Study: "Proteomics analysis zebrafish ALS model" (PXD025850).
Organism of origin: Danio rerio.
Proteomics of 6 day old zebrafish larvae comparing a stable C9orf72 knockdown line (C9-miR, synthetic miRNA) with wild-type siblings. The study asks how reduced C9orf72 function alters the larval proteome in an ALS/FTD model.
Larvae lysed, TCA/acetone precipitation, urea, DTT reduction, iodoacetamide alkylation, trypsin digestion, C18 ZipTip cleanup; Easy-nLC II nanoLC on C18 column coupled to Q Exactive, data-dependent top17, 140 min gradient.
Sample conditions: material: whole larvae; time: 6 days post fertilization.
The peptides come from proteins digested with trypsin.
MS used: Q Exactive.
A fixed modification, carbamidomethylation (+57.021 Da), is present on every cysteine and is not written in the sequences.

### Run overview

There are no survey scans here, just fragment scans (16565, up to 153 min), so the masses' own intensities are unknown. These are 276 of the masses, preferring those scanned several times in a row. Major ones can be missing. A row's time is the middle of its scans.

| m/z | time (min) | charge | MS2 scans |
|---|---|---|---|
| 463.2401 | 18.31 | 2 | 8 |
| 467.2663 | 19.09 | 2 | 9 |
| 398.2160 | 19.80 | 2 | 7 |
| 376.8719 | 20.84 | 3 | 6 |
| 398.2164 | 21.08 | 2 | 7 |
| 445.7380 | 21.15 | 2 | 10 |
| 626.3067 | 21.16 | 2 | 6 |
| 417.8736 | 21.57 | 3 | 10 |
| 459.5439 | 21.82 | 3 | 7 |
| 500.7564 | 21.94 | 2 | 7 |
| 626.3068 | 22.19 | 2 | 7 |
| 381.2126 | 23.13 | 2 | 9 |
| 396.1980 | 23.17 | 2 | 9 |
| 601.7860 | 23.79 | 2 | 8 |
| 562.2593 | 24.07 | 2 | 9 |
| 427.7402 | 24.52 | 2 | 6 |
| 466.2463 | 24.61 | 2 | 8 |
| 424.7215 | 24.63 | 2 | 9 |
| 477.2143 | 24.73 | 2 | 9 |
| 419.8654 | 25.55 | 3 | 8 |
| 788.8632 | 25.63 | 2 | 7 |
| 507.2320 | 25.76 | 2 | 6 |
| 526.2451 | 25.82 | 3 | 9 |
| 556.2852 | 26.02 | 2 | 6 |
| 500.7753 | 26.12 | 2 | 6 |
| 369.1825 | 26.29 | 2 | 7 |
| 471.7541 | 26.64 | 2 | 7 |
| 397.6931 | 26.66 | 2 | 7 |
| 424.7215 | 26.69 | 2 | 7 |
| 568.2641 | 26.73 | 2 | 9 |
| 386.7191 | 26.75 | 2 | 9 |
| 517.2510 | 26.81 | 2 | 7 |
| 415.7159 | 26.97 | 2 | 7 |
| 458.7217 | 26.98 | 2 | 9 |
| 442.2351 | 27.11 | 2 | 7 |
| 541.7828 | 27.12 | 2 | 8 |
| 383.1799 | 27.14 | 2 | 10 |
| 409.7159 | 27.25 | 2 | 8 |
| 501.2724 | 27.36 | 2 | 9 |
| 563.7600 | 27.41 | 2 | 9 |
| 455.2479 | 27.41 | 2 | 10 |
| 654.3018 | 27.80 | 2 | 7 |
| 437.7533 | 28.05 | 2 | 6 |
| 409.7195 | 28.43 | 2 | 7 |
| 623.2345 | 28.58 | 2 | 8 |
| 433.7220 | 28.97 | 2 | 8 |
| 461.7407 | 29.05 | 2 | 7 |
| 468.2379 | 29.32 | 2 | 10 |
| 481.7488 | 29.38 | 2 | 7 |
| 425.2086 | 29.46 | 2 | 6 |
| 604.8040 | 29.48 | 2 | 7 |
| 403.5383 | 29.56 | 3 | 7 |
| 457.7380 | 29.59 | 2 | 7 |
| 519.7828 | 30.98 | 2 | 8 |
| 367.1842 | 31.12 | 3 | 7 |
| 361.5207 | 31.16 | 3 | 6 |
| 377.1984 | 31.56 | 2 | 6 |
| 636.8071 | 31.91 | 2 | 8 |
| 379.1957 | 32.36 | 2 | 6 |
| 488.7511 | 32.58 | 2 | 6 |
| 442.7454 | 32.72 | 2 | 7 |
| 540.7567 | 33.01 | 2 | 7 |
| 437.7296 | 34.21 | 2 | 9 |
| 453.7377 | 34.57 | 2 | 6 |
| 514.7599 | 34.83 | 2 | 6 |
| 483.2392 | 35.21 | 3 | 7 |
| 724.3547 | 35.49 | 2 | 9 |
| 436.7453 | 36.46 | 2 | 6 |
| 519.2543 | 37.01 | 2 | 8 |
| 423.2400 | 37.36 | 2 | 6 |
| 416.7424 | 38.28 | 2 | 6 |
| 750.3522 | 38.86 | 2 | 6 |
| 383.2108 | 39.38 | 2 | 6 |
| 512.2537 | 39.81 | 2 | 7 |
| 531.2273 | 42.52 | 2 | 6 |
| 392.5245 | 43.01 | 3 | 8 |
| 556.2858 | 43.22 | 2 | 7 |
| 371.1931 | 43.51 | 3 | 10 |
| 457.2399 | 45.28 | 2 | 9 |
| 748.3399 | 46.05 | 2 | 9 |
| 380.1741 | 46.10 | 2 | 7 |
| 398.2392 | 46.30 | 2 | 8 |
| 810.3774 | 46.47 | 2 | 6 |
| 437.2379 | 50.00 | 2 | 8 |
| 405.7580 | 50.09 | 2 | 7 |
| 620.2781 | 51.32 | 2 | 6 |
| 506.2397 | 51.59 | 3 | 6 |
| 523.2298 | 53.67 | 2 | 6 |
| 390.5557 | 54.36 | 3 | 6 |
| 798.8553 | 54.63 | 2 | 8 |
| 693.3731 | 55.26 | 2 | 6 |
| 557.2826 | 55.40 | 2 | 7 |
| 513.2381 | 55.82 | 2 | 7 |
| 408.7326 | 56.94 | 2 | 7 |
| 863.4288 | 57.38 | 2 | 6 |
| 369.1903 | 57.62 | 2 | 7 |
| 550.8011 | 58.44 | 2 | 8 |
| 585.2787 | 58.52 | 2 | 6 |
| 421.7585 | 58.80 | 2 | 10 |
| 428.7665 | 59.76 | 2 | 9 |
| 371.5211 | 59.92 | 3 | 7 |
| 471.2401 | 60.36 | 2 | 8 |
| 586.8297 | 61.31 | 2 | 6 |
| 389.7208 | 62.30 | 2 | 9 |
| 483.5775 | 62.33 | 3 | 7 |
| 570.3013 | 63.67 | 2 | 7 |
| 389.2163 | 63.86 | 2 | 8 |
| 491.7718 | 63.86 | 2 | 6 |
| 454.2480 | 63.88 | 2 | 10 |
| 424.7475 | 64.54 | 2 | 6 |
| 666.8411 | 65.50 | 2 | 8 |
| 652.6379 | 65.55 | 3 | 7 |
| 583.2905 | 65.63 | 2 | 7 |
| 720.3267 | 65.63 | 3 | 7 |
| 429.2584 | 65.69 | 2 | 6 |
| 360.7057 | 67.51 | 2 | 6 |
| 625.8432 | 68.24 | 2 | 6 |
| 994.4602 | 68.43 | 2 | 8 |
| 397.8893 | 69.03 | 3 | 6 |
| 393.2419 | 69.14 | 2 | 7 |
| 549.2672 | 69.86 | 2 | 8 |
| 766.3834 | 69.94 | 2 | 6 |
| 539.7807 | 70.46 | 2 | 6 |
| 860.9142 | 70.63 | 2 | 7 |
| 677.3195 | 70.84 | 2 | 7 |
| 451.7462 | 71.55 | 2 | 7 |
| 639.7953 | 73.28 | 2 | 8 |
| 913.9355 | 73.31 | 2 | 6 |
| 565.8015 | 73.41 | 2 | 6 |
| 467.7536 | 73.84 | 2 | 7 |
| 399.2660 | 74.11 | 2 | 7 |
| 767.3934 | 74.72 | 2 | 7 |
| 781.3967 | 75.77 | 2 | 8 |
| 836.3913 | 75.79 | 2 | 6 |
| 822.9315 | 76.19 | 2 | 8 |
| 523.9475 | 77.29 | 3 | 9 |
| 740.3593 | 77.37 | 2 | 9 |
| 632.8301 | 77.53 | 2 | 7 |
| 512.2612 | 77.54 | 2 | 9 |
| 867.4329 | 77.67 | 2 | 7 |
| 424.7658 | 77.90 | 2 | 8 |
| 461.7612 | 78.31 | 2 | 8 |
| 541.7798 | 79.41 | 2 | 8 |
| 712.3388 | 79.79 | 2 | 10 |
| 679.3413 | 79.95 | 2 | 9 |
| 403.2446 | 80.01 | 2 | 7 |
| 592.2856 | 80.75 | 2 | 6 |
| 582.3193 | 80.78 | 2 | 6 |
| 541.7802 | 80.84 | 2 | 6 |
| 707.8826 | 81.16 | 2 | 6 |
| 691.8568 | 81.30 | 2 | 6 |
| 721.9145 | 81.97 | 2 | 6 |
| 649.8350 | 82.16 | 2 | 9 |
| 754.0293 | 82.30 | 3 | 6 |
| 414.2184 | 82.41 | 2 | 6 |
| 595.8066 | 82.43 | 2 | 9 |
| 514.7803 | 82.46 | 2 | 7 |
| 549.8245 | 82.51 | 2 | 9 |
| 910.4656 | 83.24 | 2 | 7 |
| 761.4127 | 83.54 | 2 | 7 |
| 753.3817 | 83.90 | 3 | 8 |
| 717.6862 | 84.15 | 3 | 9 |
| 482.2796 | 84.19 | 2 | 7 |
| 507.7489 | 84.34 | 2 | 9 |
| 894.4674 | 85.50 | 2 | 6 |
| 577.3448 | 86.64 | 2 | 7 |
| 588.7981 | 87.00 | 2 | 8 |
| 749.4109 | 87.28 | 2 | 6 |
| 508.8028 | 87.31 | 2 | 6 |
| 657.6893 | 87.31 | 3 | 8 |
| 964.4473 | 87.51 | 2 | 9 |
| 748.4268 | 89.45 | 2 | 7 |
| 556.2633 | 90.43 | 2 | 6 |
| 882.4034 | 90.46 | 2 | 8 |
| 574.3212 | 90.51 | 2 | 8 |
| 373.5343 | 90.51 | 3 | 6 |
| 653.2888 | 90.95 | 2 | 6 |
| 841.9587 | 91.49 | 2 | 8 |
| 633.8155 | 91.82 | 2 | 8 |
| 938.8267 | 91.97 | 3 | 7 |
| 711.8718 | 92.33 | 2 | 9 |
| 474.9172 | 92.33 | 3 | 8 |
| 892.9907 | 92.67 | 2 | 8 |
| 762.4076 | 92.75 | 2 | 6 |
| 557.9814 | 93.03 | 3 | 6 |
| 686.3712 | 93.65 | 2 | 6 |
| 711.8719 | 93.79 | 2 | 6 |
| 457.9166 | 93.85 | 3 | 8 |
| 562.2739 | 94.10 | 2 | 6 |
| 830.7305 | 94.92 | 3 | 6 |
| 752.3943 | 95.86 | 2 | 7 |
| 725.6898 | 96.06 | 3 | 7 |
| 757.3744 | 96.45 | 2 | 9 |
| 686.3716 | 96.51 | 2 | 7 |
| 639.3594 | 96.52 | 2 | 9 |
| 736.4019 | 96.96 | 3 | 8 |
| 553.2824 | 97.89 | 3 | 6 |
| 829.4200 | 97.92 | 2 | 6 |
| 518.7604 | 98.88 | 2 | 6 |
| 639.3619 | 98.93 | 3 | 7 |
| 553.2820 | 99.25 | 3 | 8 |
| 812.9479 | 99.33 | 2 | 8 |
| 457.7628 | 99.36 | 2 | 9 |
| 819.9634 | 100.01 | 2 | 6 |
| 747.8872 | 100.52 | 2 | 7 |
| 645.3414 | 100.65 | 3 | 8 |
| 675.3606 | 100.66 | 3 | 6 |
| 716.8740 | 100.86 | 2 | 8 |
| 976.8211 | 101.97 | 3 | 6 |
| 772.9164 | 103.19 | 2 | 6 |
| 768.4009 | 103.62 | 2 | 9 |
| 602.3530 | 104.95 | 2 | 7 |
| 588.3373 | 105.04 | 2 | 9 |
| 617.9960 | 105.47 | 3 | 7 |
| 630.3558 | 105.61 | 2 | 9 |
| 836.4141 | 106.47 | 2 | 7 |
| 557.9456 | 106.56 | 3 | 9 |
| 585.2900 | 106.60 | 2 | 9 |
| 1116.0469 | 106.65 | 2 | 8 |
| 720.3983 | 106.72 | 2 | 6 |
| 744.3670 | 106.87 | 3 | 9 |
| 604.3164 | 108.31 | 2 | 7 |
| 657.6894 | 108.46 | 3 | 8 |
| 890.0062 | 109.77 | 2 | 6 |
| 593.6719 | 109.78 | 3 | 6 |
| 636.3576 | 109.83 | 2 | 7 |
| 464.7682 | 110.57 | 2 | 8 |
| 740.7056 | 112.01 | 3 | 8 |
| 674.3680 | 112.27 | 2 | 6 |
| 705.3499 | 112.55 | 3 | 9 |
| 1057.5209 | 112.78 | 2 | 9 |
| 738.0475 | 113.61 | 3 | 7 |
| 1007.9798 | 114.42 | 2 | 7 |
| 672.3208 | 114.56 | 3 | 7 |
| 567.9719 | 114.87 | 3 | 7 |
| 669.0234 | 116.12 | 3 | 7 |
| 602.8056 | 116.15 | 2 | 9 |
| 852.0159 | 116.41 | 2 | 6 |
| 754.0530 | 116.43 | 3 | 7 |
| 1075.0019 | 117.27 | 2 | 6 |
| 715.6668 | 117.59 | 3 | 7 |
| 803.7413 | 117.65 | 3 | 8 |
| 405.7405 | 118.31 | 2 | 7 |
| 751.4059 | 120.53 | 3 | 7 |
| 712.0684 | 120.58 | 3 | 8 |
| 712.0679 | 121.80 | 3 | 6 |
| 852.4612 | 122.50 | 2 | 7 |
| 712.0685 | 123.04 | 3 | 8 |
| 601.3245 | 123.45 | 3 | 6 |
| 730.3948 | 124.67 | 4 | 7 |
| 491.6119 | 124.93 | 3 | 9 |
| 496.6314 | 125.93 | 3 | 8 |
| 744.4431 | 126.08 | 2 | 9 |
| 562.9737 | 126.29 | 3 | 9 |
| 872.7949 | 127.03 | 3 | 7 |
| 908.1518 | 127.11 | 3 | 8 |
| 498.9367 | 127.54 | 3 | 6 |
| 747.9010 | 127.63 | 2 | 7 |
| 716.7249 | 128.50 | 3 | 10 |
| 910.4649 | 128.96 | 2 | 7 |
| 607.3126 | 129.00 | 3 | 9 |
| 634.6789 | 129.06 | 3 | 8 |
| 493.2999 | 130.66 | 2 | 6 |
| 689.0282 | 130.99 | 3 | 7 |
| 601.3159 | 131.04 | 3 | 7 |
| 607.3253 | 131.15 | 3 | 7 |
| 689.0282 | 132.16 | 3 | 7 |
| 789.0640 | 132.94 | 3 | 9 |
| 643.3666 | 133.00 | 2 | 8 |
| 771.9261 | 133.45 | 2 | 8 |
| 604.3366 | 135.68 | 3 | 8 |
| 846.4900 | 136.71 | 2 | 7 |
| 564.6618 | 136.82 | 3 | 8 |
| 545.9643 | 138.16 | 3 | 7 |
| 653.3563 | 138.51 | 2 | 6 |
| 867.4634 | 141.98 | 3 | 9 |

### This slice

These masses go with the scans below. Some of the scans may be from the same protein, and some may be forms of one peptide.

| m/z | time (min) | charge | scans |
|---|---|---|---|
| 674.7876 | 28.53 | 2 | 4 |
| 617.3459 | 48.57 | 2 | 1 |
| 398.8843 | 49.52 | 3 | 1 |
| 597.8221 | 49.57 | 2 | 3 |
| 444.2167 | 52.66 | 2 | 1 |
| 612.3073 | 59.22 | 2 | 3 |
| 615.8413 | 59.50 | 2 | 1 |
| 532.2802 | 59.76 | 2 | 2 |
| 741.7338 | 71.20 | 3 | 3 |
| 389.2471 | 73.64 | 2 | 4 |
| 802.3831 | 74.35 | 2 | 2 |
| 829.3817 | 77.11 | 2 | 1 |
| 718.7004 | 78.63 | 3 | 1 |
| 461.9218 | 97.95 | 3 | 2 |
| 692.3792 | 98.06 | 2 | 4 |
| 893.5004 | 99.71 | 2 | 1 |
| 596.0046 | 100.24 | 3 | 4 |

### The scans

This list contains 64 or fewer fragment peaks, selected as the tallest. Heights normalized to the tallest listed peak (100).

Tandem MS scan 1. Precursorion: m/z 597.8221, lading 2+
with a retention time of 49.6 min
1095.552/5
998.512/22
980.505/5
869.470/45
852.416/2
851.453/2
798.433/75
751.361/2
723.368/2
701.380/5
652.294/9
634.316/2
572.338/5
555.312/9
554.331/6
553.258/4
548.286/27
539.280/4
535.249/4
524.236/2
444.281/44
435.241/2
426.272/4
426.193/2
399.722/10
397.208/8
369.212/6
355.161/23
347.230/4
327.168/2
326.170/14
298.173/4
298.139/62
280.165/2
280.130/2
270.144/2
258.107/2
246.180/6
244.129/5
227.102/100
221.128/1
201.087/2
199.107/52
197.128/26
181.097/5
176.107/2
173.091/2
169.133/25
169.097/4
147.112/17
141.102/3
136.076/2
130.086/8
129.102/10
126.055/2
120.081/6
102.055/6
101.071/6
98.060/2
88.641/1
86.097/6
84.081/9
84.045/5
Peak identities:
- y1+, 147.112
- y2+, 246.180
- y3+, 347.230
- y4+, 444.281
- y5+, 572.338
- y6+, 701.380
- y7+, 798.433
- y7++, 399.722
- y8+, 869.470
- y8++, 435.241
- y9+, 998.512
- y10++, 548.286
- b2+, 197.128
- b3+, 326.170
- b4+, 397.208
- b7+, 751.361
- y1-H2O+, 129.102
- y1-NH3+, 130.086
- y4-H2O+, 426.272
- y5-H2O+, 554.331
- y5-NH3+, 555.312
- y8-H2O+, 851.453
- y9-H2O+, 980.505
- y10-H2O++, 539.280
- a2+, 169.133
- a3+, 298.173
- a4+, 369.212
- a7+, 723.368
- int AP-CO, 141.102
- int AP, 169.097
- int EA-CO, 173.091
- int PT-H2O, 181.097
- int PT, 199.107
- int EA, 201.087
- int PE, 227.102
- int EQ, 258.107
- int PEA-H2O, 280.130
- int PEA, 298.139
- int PEQ, 355.161
- int PEAPE, 524.236
- int PEQPT, 553.258
- int PEAPEQ, 652.294
- E-H2O immonium, 84.045
- K-NH3 immonium, 84.081
- Q immonium, 101.071
- E immonium, 102.055
Call: VPEAPEQPTVK - almost certain, 99%

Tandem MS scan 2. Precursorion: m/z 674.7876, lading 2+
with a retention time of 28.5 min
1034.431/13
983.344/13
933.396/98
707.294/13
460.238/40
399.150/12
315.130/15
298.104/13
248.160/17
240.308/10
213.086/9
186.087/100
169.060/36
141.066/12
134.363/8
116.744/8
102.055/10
Peak identities:
- y2+, 248.160
- y4+, 460.238
- y6+, 707.294
- y8+, 933.396
- y9+, 1034.431
- b2+, 186.087
- b3+, 315.130
- b2-NH3+, 169.060
- b3-NH3+, 298.104
- b4-NH3+, 399.150
- int PD, 213.086
- E immonium, 102.055
Call: ANETPESCPDTK - almost certain, 99%

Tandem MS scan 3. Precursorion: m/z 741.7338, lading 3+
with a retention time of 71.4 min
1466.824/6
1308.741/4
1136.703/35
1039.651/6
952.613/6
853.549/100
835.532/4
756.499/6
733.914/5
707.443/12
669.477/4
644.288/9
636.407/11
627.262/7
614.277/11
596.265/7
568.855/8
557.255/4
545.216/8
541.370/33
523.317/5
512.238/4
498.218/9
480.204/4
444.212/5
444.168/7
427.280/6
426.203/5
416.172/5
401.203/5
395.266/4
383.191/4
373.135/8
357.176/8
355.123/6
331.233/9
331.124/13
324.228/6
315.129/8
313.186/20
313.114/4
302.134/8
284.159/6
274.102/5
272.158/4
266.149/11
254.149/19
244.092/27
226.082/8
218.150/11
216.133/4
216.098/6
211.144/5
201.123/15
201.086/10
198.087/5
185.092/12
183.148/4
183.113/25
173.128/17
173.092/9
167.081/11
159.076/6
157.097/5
Peak identities:
- y2+, 218.150
- y3+, 331.233
- y5+, 541.370
- y7+, 756.499
- y8+, 853.549
- y8++, 427.280
- y9+, 952.613
- y10+, 1039.651
- y11+, 1136.703
- y11++, 568.855
- y13+, 1308.741
- y15+, 1466.824
- y15++, 733.914
- b2+, 201.123
- b3+, 272.158
- b4+, 401.203
- b6+, 644.288
- y8-H2O+, 835.532
- b2-H2O+, 183.113
- b3-H2O+, 254.149
- b4-H2O+, 383.191
- b5-NH3+, 498.218
- b6-NH3+, 627.262
- a2+, 173.128
- int PS-CO, 157.097
- int GT, 159.076
- int PS-H2O, 167.081
- int TA, 173.092
- int PI-CO, 183.148
- int PS, 185.092
- int GTG-H2O, 198.087
- int AE, 201.086
- int PI, 211.144
- int GTG, 216.098
- int SK, 216.133
- int EN-H2O, 226.082
- int EN, 244.092
- int PSV-H2O, 266.149
- int TGD, 274.102
- int PSV, 284.159
- int TAE, 302.134
- int PSK, 313.186
- int AEN, 315.129
- int PIL, 324.228
- int GTGD, 331.124
- int ENE-H2O, 355.123
- int NEI, 357.176
- int ENE, 373.135
- int PILA, 395.266
- int PSKPIL, 636.407
Call: VTAENEIGTGDPSVPSKPILAK - almost certain, 99%

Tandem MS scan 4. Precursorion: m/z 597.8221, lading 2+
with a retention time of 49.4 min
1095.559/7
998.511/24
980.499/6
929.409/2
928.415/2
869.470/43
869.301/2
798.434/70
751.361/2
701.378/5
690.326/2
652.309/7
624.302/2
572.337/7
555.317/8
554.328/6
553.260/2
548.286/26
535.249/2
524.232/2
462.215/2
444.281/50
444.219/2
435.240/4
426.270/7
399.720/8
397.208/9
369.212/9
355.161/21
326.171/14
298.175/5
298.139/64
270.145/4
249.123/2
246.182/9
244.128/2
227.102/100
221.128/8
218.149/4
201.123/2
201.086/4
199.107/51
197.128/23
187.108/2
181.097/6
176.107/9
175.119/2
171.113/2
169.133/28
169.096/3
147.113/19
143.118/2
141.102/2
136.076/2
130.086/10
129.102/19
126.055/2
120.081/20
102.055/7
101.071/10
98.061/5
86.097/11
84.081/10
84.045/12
The same precursor as scan 1 and at about the same time. Shared peaks include scan 1's y5+, y6+, y7+, y7++, y8+, y8++, y9+ and y10++.
Peak identities:
- y1+, 147.113
- y2+, 246.182
- y4+, 444.281
- y5+, 572.337
- y6+, 701.378
- y7+, 798.434
- y7++, 399.720
- y8+, 869.470
- y8++, 435.240
- y9+, 998.511
- y10+, 1095.559
- y10++, 548.286
- b2+, 197.128
- b3+, 326.171
- b4+, 397.208
- b7+, 751.361
- y1-H2O+, 129.102
- y1-NH3+, 130.086
- y4-H2O+, 426.270
- y5-H2O+, 554.328
- y5-NH3+, 555.317
- y9-H2O+, 980.499
- a2+, 169.133
- a3+, 298.175
- a4+, 369.212
- int AP-CO, 141.102
- int AP, 169.096
- int PT-CO, 171.113
- int PT-H2O, 181.097
- int PT, 199.107
- int EA, 201.086
- int TV, 201.123
- int PE, 227.102
- int PEA, 298.139
- int PEQ, 355.161
- int PEAPE, 524.232
- int PEQPT, 553.260
- E-H2O immonium, 84.045
- K-NH3 immonium, 84.081
- Q immonium, 101.071
- E immonium, 102.055
Call: VPEAPEQPTVK - almost certain, 99%

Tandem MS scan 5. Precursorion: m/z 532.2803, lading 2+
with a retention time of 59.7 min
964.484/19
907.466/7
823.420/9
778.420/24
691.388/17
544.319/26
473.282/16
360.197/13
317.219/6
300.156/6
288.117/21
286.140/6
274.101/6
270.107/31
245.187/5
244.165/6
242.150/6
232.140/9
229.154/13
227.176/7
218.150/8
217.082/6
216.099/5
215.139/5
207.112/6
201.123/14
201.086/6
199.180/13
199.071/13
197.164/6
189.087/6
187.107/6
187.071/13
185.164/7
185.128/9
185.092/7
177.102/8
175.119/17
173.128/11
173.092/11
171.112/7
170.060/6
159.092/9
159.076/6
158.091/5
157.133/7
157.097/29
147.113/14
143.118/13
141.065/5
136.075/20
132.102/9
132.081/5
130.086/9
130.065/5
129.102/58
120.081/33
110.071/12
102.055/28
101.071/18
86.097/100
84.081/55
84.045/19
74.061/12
Peak identities:
- y1+, 175.119
- y2+, 232.140
- y3+, 360.197
- y4+, 473.282
- y5+, 544.319
- y6+, 691.388
- y7+, 778.420
- y8+, 907.466
- y9+, 964.484
- b2+, 157.097
- b3+, 286.140
- y1-NH3+, 158.091
- a2+, 129.102
- int AL-CO, 157.133
- int GE-CO, 159.076
- int AL, 185.128
- int GE, 187.071
- int ES-CO, 189.087
- int ES-H2O, 199.071
- int ES, 217.082
- int LQ, 242.150
- int GES, 274.101
- E-H2O immonium, 84.045
- L/I immonium, 86.097
- Q immonium, 101.071
- E immonium, 102.055
- F immonium, 120.081
Call: VGESFALQGR - almost certain, 99%

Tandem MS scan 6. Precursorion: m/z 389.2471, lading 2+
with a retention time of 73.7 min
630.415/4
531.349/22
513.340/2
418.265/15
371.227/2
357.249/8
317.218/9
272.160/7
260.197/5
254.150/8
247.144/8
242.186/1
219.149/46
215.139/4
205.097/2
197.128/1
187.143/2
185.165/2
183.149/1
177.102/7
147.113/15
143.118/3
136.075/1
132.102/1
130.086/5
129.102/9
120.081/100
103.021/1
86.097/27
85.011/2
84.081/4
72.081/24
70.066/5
Peak identities:
- y1+, 147.113
- y2+, 260.197
- y3+, 317.218
- y4+, 418.265
- y5+, 531.349
- y6+, 630.415
- b2+, 247.144
- y1-H2O+, 129.102
- y1-NH3+, 130.086
- y2-H2O+, 242.186
- y5-H2O+, 513.340
- a2+, 219.149
- int IT-CO, 187.143
- int IT-H2O, 197.128
- int IT, 215.139
- int ITG-H2O, 254.150
- int ITG, 272.160
- int VITG, 371.227
- V immonium, 72.081
- K-NH3 immonium, 84.081
- L/I immonium, 86.097
- F immonium, 120.081
Call: FVITGLK - almost certain, 98%

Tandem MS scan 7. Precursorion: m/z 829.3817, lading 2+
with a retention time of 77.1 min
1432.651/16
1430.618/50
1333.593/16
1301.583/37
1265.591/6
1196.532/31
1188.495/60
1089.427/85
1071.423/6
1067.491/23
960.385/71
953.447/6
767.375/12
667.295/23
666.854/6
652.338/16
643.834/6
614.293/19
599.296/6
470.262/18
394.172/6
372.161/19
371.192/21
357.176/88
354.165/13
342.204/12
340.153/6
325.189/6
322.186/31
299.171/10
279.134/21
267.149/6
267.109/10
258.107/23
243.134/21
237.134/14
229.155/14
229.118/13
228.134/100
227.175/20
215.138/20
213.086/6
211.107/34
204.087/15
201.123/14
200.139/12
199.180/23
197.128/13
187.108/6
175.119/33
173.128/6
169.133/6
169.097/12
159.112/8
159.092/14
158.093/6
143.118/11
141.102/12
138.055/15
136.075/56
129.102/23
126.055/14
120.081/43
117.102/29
Peak identities:
- y1+, 175.119
- y2+, 322.186
- y4+, 614.293
- y7+, 960.385
- y8+, 1089.427
- y9+, 1188.495
- y10+, 1301.583
- y11+, 1430.618
- b2+, 228.134
- b3+, 357.176
- b4+, 470.262
- y1-NH3+, 158.093
- y8-H2O+, 1071.423
- b2-NH3+, 211.107
- b3-NH3+, 340.153
- a2+, 200.139
- int VE-CO, 201.123
- int EL-CO, 215.138
- int VE, 229.118
- int EL, 243.134
- int QE, 258.107
- int ELV, 342.204
- int QEL, 371.192
- F immonium, 120.081
- Y immonium, 136.075
Call: VQELVEGCEYEFR - almost certain, 99%
Probably co-isolated: IIVHENWDSYNIR, charge 2, m/z 829.92; its peaks: b2+ 227.175, y5+ 652.338, y7+ 953.447, y8+ 1067.491, y9+ 1196.532, y10+ 1333.593, y11+ 1432.651

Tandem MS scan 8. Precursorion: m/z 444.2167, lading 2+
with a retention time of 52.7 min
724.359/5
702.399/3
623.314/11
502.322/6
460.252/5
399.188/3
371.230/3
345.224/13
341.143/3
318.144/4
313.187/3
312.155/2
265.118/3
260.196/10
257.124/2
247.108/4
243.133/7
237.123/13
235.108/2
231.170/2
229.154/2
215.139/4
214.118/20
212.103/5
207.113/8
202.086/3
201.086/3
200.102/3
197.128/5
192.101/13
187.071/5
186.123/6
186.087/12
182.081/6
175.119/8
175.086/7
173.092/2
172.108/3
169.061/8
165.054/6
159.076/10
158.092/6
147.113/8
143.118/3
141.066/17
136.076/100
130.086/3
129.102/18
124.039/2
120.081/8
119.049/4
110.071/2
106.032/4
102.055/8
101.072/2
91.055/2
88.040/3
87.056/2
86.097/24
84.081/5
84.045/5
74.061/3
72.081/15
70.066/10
Peak identities:
- y1+, 175.119
- y3+, 345.224
- y4+, 460.252
- y5+, 623.314
- y6+, 724.359
- b2+, 265.118
- y1-NH3+, 158.092
- b2-H2O+, 247.108
- a2+, 237.123
- T immonium, 74.061
- L/I immonium, 86.097
- D immonium, 88.040
- Y immonium, 136.076
Call: YTYDGLR - highly likely, 85% or something unlisted - less likely, 15%

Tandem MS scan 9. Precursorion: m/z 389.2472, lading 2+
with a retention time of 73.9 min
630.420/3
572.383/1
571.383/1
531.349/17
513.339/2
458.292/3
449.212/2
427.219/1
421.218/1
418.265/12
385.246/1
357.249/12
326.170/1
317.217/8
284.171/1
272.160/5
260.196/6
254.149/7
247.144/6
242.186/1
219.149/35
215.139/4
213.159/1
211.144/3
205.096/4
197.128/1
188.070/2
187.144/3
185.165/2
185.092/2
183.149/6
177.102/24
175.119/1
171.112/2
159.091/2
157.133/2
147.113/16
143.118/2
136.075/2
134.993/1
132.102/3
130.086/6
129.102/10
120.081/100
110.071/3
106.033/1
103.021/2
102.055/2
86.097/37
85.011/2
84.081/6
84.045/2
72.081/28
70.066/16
Same precursor as scan 6 and at about the same time. Recurring here: that scan's b2+, y1+, y2+, y3+, y4+, y5+ and y6+.
Peak identities:
- y1+, 147.113
- y2+, 260.196
- y3+, 317.217
- y4+, 418.265
- y5+, 531.349
- y6+, 630.420
- b2+, 247.144
- y1-H2O+, 129.102
- y1-NH3+, 130.086
- y2-H2O+, 242.186
- y5-H2O+, 513.339
- a2+, 219.149
- int GL-CO, 143.118
- int GL, 171.112
- int VI-CO, 185.165
- int IT-CO, 187.144
- int IT-H2O, 197.128
- int VI, 213.159
- int IT, 215.139
- int ITG-H2O, 254.149
- int ITG, 272.160
- int ITGL, 385.246
- V immonium, 72.081
- K-NH3 immonium, 84.081
- L/I immonium, 86.097
- F immonium, 120.081
Call: FVITGLK - almost certain, 98%

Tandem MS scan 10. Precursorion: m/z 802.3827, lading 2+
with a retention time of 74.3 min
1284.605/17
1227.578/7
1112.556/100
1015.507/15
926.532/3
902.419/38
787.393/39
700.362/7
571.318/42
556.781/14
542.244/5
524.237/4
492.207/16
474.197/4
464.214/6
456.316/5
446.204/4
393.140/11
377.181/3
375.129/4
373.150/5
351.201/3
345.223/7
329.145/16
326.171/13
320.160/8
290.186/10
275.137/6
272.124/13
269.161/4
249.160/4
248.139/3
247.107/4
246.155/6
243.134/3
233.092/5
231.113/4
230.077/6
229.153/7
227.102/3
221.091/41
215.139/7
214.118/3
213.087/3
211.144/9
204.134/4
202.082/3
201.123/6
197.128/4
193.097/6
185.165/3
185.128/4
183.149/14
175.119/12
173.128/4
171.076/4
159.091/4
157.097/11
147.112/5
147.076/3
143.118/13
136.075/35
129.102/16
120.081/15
Peak identities:
- y1+, 175.119
- y2+, 246.155
- y3+, 345.223
- y5+, 571.318
- y6+, 700.362
- y7+, 787.393
- y8+, 902.419
- y9+, 1015.507
- y10+, 1112.556
- y10++, 556.781
- y11+, 1227.578
- y12+, 1284.605
- b2+, 221.091
- b3+, 320.160
- b4+, 377.181
- b5+, 492.207
- b5-H2O+, 474.197
- a2+, 193.097
- a5+, 464.214
- int GV-CO, 129.102
- int GV, 157.097
- int PL-CO, 183.149
- int PL, 211.144
- int DP, 213.087
- int GVG, 214.118
- int EP, 227.102
- int VGD, 272.124
- int DPL, 326.171
- int GVGD, 329.145
- int PLDSE, 542.244
- Y immonium, 136.075
Call: YGVGDPLDSEPEVAR - almost certain, 99%

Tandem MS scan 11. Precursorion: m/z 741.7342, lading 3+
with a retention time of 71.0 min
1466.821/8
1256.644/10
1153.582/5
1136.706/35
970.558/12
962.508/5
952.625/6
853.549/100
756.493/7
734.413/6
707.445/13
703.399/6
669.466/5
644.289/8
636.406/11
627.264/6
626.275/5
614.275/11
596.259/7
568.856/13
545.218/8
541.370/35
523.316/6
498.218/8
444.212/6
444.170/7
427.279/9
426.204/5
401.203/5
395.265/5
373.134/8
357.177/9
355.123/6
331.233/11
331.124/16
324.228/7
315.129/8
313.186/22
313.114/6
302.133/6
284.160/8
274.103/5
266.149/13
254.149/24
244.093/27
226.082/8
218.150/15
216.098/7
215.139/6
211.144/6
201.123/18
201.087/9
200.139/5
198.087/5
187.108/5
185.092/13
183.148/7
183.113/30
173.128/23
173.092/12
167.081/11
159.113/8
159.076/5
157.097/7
The same precursor as scan 3 and at about the same time. Recurring here: that scan's y5+, y7+, y8+, y8++, y9+, y11+, y11++ and y15+.
Peak identities:
- y2+, 218.150
- y3+, 331.233
- y5+, 541.370
- y6+, 669.466
- y7+, 756.493
- y8+, 853.549
- y8++, 427.279
- y9+, 952.625
- y11+, 1136.706
- y11++, 568.856
- y15+, 1466.821
- b2+, 201.123
- b4+, 401.203
- b6+, 644.289
- y2-H2O+, 200.139
- b2-H2O+, 183.113
- b3-H2O+, 254.149
- b5-NH3+, 498.218
- b6-H2O+, 626.275
- b6-NH3+, 627.264
- a2+, 173.128
- int PS-CO, 157.097
- int GT, 159.076
- int SV-CO, 159.113
- int PS-H2O, 167.081
- int TA, 173.092
- int PI-CO, 183.148
- int PS, 185.092
- int SV, 187.108
- int GTG-H2O, 198.087
- int AE, 201.087
- int PI, 211.144
- int GTG, 216.098
- int EN-H2O, 226.082
- int EN, 244.093
- int PSV-H2O, 266.149
- int TGD, 274.103
- int PSV, 284.160
- int TAE, 302.133
- int PSK, 313.186
- int AEN, 315.129
- int PIL, 324.228
- int GTGD, 331.124
- int ENE-H2O, 355.123
- int NEI, 357.177
- int ENE, 373.134
- int PILA, 395.265
- int AENE, 444.170
- int PSKPIL, 636.406
Call: VTAENEIGTGDPSVPSKPILAK - almost certain, 99%

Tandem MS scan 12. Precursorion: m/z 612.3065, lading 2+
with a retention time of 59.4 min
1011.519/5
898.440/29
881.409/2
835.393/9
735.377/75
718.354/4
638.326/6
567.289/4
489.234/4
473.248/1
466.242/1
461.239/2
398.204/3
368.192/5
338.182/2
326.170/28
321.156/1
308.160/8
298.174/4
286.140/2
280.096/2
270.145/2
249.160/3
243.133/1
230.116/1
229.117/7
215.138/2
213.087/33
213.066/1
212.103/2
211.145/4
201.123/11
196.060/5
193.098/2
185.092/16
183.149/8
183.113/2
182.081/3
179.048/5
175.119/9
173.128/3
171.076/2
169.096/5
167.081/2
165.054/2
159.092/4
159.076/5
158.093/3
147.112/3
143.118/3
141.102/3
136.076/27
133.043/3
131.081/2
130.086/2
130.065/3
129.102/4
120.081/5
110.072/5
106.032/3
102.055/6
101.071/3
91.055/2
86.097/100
Peak identities:
- y1+, 175.119
- y2+, 338.182
- y3+, 466.242
- y4+, 567.289
- y5+, 638.326
- y6+, 735.377
- y6++, 368.192
- y7+, 898.440
- y8+, 1011.519
- b2+, 213.087
- b3+, 326.170
- b4+, 489.234
- y1-NH3+, 158.093
- y2-NH3+, 321.156
- y6-NH3+, 718.354
- y7-NH3+, 881.409
- b3-H2O+, 308.160
- a2+, 185.092
- a3+, 298.174
- a4+, 461.239
- int PA-CO, 141.102
- int PA, 169.096
- int PI-CO, 183.149
- int PI, 211.145
- int TQ-H2O, 212.103
- int TQ, 230.116
- int PAT, 270.145
- int PATQ, 398.204
- L/I immonium, 86.097
- Q immonium, 101.071
- Y immonium, 136.076
Call: DPIYPATQYR - almost certain, 99%

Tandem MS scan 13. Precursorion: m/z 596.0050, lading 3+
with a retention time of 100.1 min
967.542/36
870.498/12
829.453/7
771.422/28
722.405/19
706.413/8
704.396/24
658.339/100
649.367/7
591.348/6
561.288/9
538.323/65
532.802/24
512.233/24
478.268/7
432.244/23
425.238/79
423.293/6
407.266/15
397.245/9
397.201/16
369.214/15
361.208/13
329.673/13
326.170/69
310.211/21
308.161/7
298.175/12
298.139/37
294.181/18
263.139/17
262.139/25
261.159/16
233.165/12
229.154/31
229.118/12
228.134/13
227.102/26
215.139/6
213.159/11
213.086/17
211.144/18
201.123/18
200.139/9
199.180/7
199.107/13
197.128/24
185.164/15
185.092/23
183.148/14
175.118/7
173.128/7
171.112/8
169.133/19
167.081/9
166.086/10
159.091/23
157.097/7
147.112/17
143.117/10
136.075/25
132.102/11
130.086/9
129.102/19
Peak identities:
- y1+, 147.112
- y2+, 262.139
- y3+, 361.208
- y4+, 432.244
- y5+, 561.288
- y6+, 658.339
- y6++, 329.673
- y7+, 771.422
- y8+, 870.498
- y9+, 967.542
- y10++, 532.802
- b2+, 213.086
- b3+, 326.170
- b4+, 425.238
- b5+, 538.323
- b7+, 722.405
- y1-H2O+, 129.102
- y1-NH3+, 130.086
- b3-H2O+, 308.161
- b7-H2O+, 704.396
- a2+, 185.092
- a3+, 298.175
- a4+, 397.245
- int AV-CO, 143.117
- int PV-CO, 169.133
- int AV, 171.112
- int PI-CO, 183.148
- int IV-CO, 185.164
- int PV, 197.128
- int PE-CO, 199.107
- int PI, 211.144
- int IV, 213.159
- int PE, 227.102
- int PPV, 294.181
- int PEA, 298.139
- int PIV, 310.211
- int PPVL, 407.266
- int PIVL, 423.293
- int PSPPV, 478.268
- int PEAVD, 512.233
- int PSPPVL, 591.348
Call: DPIVLPSPPVLPEAVDK - almost certain, 99%

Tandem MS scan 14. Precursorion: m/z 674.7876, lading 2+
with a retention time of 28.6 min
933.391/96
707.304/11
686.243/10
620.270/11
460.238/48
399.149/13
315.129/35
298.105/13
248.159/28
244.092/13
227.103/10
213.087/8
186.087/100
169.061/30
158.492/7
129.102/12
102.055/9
Same precursor as scan 2 and at about the same time. Shared peaks include that scan's b2+, b3+, y2+, y4+, y6+ and y8+.
Peak identities:
- y2+, 248.159
- y4+, 460.238
- y5+, 620.270
- y6+, 707.304
- y8+, 933.391
- b2+, 186.087
- b3+, 315.129
- y1-H2O+, 129.102
- b2-NH3+, 169.061
- b3-NH3+, 298.105
- b4-NH3+, 399.149
- int PD, 213.087
- int PE, 227.103
- int NE, 244.092
- int PESCPD, 686.243
- E immonium, 102.055
Call: ANETPESCPDTK - almost certain, 99%

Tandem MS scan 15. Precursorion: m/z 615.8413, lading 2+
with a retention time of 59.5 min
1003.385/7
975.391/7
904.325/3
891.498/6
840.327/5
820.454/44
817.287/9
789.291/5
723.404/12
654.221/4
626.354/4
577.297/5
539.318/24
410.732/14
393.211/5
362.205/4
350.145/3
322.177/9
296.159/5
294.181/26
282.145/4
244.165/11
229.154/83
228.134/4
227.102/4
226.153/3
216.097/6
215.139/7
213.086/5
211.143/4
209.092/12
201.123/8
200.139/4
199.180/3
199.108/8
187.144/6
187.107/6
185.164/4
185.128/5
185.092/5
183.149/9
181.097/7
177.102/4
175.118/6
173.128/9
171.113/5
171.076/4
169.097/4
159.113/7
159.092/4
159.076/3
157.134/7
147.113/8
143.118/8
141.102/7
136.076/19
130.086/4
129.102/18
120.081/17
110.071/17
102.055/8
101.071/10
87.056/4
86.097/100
Peak identities:
- y1+, 147.113
- y2+, 244.165
- y5+, 539.318
- y6+, 626.354
- y7+, 723.404
- y7++, 362.205
- y8+, 820.454
- y8++, 410.732
- y9+, 891.498
- b2+, 227.102
- y1-H2O+, 129.102
- y1-NH3+, 130.086
- y2-H2O+, 226.153
- b2-H2O+, 209.092
- b3-H2O+, 322.177
- b4-H2O+, 393.211
- a1+, 102.055
- a2+, 199.108
- int AP-CO, 141.102
- int IA-CO, 157.134
- int AP, 169.097
- int PI-CO, 183.149
- int PS, 185.092
- int IA, 185.128
- int PI, 211.143
- int PPS, 282.145
- int PPT, 296.159
- int PPSPPT, 577.297
- L/I immonium, 86.097
Call: EPIAPPSPPTPK - almost certain, 99%

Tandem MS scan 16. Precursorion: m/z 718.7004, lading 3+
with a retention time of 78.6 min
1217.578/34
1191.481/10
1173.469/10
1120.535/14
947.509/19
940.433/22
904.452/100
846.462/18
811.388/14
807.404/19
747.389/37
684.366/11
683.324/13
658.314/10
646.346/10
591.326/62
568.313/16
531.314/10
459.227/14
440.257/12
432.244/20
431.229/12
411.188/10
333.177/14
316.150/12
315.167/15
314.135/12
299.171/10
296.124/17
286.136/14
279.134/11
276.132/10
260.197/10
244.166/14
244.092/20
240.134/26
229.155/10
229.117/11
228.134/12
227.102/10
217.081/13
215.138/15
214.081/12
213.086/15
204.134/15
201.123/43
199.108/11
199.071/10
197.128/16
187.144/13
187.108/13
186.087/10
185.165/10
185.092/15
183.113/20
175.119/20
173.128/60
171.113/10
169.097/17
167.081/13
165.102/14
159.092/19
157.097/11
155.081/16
Peak identities:
- y1+, 175.119
- y5+, 591.326
- y7+, 807.404
- y8+, 904.452
- y10+, 1120.535
- y11+, 1217.578
- b2+, 187.108
- b8+, 684.366
- b2-H2O+, 169.097
- b3-H2O+, 240.134
- int AGV, 228.134
- int PSE-H2O, 296.124
- int AIN, 299.171
- int PSE, 314.135
- int PPSE, 411.188
Call: VSAINAAGVGPPSEPSEPTFAR - highly likely, 90%

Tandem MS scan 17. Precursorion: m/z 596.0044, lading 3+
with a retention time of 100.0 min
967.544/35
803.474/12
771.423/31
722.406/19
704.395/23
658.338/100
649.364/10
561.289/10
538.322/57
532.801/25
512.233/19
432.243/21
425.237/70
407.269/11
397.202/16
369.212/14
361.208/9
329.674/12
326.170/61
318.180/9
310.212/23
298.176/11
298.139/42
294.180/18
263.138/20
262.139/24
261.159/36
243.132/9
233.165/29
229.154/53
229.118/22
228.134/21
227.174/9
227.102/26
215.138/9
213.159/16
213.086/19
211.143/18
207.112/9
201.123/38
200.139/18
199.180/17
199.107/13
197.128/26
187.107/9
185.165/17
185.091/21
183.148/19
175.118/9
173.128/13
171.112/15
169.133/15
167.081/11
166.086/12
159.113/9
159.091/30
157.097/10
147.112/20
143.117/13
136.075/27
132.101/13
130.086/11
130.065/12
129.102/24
The same precursor as scan 13 and at about the same time. The peaks in common include scan 13's y3+, y4+, y5+, y6+, y6++, y7+, y9+ and y10++.
Peak identities:
- y1+, 147.112
- y2+, 262.139
- y3+, 361.208
- y4+, 432.243
- y5+, 561.289
- y6+, 658.338
- y6++, 329.674
- y7+, 771.423
- y9+, 967.544
- y10++, 532.801
- b2+, 213.086
- b3+, 326.170
- b4+, 425.237
- b5+, 538.322
- b7+, 722.406
- y1-H2O+, 129.102
- y1-NH3+, 130.086
- b7-H2O+, 704.395
- a2+, 185.091
- a3+, 298.176
- int AV-CO, 143.117
- int PV-CO, 169.133
- int AV, 171.112
- int PI-CO, 183.148
- int IV-CO, 185.165
- int PV, 197.128
- int PE-CO, 199.107
- int PI, 211.143
- int IV, 213.159
- int PE, 227.102
- int PPV, 294.180
- int PEA, 298.139
- int PIV, 310.212
- int PEAVD, 512.233
Call: DPIVLPSPPVLPEAVDK - almost certain, 99%

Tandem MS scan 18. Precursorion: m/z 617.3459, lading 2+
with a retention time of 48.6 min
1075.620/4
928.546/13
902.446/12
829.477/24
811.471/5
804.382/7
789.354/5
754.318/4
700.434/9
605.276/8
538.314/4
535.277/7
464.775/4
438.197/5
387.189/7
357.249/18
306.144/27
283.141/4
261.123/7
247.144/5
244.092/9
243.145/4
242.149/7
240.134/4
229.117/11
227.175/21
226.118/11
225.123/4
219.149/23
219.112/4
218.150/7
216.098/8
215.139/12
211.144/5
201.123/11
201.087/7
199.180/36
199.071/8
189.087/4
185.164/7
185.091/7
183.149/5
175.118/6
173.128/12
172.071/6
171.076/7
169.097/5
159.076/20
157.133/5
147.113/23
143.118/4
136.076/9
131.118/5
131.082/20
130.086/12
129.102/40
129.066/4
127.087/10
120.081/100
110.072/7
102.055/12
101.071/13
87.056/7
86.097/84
Peak identities:
- y1+, 147.113
- y3+, 357.249
- y6+, 700.434
- y7+, 829.477
- y8+, 928.546
- y8++, 464.775
- y9+, 1075.620
- y9++, 538.314
- b2+, 159.076
- b3+, 306.144
- y1-H2O+, 129.102
- y1-NH3+, 130.086
- y7-H2O+, 811.471
- a2+, 131.082
- int PI-CO, 183.149
- int VE-CO, 201.123
- int PI, 211.144
- int TN, 216.098
- int AF, 219.112
- int FV-CO, 219.149
- int VE, 229.117
- int NK, 243.145
- int FV, 247.144
- L/I immonium, 86.097
- N immonium, 87.056
- E immonium, 102.055
- F immonium, 120.081
Call: SAFVETNKPIK - almost certain, 99%

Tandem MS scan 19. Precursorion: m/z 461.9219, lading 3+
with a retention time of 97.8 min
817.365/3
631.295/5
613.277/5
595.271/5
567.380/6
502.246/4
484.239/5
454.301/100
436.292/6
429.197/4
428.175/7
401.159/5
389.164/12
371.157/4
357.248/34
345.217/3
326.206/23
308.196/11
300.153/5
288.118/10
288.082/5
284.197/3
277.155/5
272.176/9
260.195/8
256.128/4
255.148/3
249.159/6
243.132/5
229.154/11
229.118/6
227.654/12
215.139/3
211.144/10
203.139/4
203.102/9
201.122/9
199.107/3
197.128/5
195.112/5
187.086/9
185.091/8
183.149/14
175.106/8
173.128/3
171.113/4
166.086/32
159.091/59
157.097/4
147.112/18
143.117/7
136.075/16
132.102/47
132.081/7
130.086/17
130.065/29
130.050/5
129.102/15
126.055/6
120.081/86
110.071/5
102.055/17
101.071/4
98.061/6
Peak identities:
- y1+, 147.112
- y2+, 260.195
- y3+, 357.248
- y4+, 454.301
- y4++, 227.654
- y5+, 567.380
- y5++, 284.197
- b2+, 203.102
- b4+, 389.164
- b5+, 502.246
- b6+, 631.295
- b7+, 817.365
- y1-H2O+, 129.102
- y1-NH3+, 130.086
- y4-H2O+, 436.292
- b2-H2O+, 185.091
- b3-H2O+, 256.128
- b4-H2O+, 371.157
- b5-H2O+, 484.239
- b6-H2O+, 613.277
- a2+, 175.106
- int IP-CO, 183.149
- int PP, 195.112
- int DL-CO, 201.122
- int IP, 211.144
- int LE-CO, 215.139
- int DL, 229.118
- int LE, 243.132
- int TAD, 288.118
- int ADL, 300.153
- int IPP, 308.196
- int ADLE, 429.197
- E immonium, 102.055
- W immonium, 159.091
Call: TTADLEWIPPLK - almost certain, 99%

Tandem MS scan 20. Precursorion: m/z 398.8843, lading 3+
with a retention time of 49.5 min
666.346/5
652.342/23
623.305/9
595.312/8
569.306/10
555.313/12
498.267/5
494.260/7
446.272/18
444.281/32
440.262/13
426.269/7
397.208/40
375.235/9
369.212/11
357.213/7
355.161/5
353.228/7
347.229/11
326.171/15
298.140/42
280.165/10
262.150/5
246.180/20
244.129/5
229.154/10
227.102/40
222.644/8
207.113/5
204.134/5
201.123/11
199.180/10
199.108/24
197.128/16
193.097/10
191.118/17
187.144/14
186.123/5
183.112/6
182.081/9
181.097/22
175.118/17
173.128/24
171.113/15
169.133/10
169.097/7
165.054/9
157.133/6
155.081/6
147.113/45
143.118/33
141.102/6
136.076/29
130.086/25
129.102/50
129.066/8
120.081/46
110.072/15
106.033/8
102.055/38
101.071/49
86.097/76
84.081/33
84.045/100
Same neutral mass as scan 1, in a different charge state and at about the same time. Shared peaks include scan 1's b2+, b3+, b4+, y1+, y2+, y3+ and y4+.
Peak identities:
- y1+, 147.113
- y2+, 246.180
- y3+, 347.229
- y4+, 444.281
- y4++, 222.644
- b2+, 197.128
- b3+, 326.171
- b4+, 397.208
- b5+, 494.260
- b6+, 623.305
- y1-H2O+, 129.102
- y1-NH3+, 130.086
- y2-NH3+, 229.154
- y4-H2O+, 426.269
- y5-NH3+, 555.313
- a2+, 169.133
- a4+, 369.212
- a6+, 595.312
- int PEA, 298.140
- int PEQ, 355.161
- E-H2O immonium, 84.045
- K-NH3 immonium, 84.081
- Q immonium, 101.071
- E immonium, 102.055
Call: VPEAPEQPTVK - almost certain, 99%

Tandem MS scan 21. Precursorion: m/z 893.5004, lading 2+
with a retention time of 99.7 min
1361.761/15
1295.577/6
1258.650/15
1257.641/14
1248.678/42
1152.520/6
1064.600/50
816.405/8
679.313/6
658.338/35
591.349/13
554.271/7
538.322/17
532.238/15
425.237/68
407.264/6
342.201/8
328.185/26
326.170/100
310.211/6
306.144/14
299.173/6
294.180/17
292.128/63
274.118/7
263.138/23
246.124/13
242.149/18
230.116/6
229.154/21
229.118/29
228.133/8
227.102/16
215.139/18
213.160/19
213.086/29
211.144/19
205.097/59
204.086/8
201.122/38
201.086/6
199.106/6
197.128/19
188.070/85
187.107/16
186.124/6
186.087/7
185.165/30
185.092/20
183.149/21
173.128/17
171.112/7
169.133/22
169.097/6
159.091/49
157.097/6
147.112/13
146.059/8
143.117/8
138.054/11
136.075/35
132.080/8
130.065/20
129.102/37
The same neutral mass as scan 17, in a different charge state and at about the same time. Shared peaks include scan 17's b2+, b3+, b4+, b5+, y1+ and y6+.
Peak identities:
- y1+, 147.112
- y6+, 658.338
- y10+, 1064.600
- y12+, 1248.678
- y13+, 1361.761
- b2+, 213.086
- b3+, 326.170
- b4+, 425.237
- b5+, 538.322
- y1-H2O+, 129.102
- a2+, 185.092
- int PPV, 294.180
- int PIV, 310.211
- int PPVL, 407.264
- int PSPPVL, 591.349
Call: DPIVLPSPPVLPEAVDK - highly likely, 90%

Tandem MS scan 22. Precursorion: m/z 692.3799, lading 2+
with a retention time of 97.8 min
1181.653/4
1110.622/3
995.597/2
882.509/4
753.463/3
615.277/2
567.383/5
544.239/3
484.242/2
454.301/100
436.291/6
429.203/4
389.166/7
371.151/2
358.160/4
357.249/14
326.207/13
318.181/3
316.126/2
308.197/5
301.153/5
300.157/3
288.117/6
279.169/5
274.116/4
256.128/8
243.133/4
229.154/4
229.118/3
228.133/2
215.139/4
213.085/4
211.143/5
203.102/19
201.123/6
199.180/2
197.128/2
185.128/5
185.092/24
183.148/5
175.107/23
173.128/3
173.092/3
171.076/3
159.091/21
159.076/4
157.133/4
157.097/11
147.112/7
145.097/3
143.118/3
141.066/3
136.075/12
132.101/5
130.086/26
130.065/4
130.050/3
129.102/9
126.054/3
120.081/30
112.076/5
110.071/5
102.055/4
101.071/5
The same neutral mass as scan 19, at another charge and at about the same time. The peaks in common include that scan's b2+, b4+, y1+, y3+, y4+ and y5+.
Peak identities:
- y1+, 147.112
- y3+, 357.249
- y4+, 454.301
- y5+, 567.383
- y6+, 753.463
- y7+, 882.509
- y8+, 995.597
- y9+, 1110.622
- y10+, 1181.653
- b2+, 203.102
- b4+, 389.166
- y1-H2O+, 129.102
- y1-NH3+, 130.086
- y4-H2O+, 436.291
- b2-H2O+, 185.092
- b3-H2O+, 256.128
- b4-H2O+, 371.151
- b5-H2O+, 484.242
- a2+, 175.107
- int TA-CO, 145.097
- int TA, 173.092
- int IP-CO, 183.148
- int DL-CO, 201.123
- int IP, 211.143
- int LE-CO, 215.139
- int DL, 229.118
- int LE, 243.133
- int TAD, 288.117
- int ADL, 300.157
- int IPP, 308.197
- int EW, 316.126
- int DLE, 358.160
- int DLEW, 544.239
- E immonium, 102.055
- W immonium, 159.091
Call: TTADLEWIPPLK - almost certain, 99%

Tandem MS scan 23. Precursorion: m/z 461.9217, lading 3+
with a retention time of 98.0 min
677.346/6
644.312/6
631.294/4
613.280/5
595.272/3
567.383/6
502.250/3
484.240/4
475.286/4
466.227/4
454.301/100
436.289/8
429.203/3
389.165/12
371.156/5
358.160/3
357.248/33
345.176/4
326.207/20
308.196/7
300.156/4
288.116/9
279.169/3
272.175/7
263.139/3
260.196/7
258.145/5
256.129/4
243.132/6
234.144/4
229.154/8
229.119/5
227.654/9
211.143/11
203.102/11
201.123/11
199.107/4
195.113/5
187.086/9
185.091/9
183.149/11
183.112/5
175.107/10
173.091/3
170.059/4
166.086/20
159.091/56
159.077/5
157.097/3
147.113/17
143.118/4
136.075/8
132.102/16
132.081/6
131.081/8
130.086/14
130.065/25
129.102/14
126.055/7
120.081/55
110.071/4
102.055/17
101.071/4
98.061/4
The same precursor as scan 19 and at about the same time. The peaks in common include scan 19's b5+, b6+, y1+, y2+, y3+, y4+, y4++ and y5+.
Peak identities:
- y1+, 147.113
- y2+, 260.196
- y3+, 357.248
- y4+, 454.301
- y4++, 227.654
- y5+, 567.383
- b2+, 203.102
- b4+, 389.165
- b5+, 502.250
- b6+, 631.294
- y1-H2O+, 129.102
- y1-NH3+, 130.086
- y4-H2O+, 436.289
- b2-H2O+, 185.091
- b3-H2O+, 256.129
- b4-H2O+, 371.156
- b5-H2O+, 484.240
- b6-H2O+, 613.280
- a2+, 175.107
- int TA, 173.091
- int IP-CO, 183.149
- int PP, 195.113
- int DL-CO, 201.123
- int IP, 211.143
- int DL, 229.119
- int LE, 243.132
- int TAD, 288.116
- int ADL, 300.156
- int IPP, 308.196
- int DLE, 358.160
- E immonium, 102.055
- W immonium, 159.091
Call: TTADLEWIPPLK - almost certain, 99%

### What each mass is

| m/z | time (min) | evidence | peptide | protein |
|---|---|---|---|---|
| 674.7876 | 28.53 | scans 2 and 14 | ANETPESCPDTK | ttn.1 |
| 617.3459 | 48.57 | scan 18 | SAFVETNKPIK | ttn.1 |
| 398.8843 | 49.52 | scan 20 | VPEAPEQPTVK | ttn.1 |
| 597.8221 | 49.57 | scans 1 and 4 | VPEAPEQPTVK | ttn.1 |
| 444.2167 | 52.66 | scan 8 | YTYDGLR | ttn.1 |
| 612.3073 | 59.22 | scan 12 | DPIYPATQYR | ttn.1 |
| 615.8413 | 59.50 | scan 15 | EPIAPPSPPTPK | ttn.1 |
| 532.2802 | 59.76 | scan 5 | VGESFALQGR | ttn.1 |
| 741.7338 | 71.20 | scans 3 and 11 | VTAENEIGTGDPSVPSKPILAK | ttn.1 |
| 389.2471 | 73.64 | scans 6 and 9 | FVITGLK | ttn.1 |
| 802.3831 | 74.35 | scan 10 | YGVGDPLDSEPEVAR | ttn.1 |
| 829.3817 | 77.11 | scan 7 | VQELVEGCEYEFR | ttn.1 |
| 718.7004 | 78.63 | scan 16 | VSAINAAGVGPPSEPSEPTFAR | ttn.1 |
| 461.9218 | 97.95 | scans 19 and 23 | TTADLEWIPPLK | ttn.1 |
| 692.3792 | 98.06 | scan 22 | TTADLEWIPPLK | ttn.1 |
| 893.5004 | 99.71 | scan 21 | DPIVLPSPPVLPEAVDK | ttn.1 |
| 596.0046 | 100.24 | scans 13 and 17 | DPIVLPSPPVLPEAVDK | ttn.1 |

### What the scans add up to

- Scans 1, 2, 3, 4, 5, 6, 7, 8, 9, 10, 11, 12, 13, 14, 15, 16, 17, 18, 19, 20, 21, 22 and 23: 14 peptides of Titin isoform X4 (ttn.1, A0AC58GHI6). These scans cover residues 10542-10556, 10640-10673, 10680-10691, 10725-10731, 11021-11027, 11077-11086, 11256-11266, 11308-11369, 11407-11418 and 11637-11647 of its 27519 residues.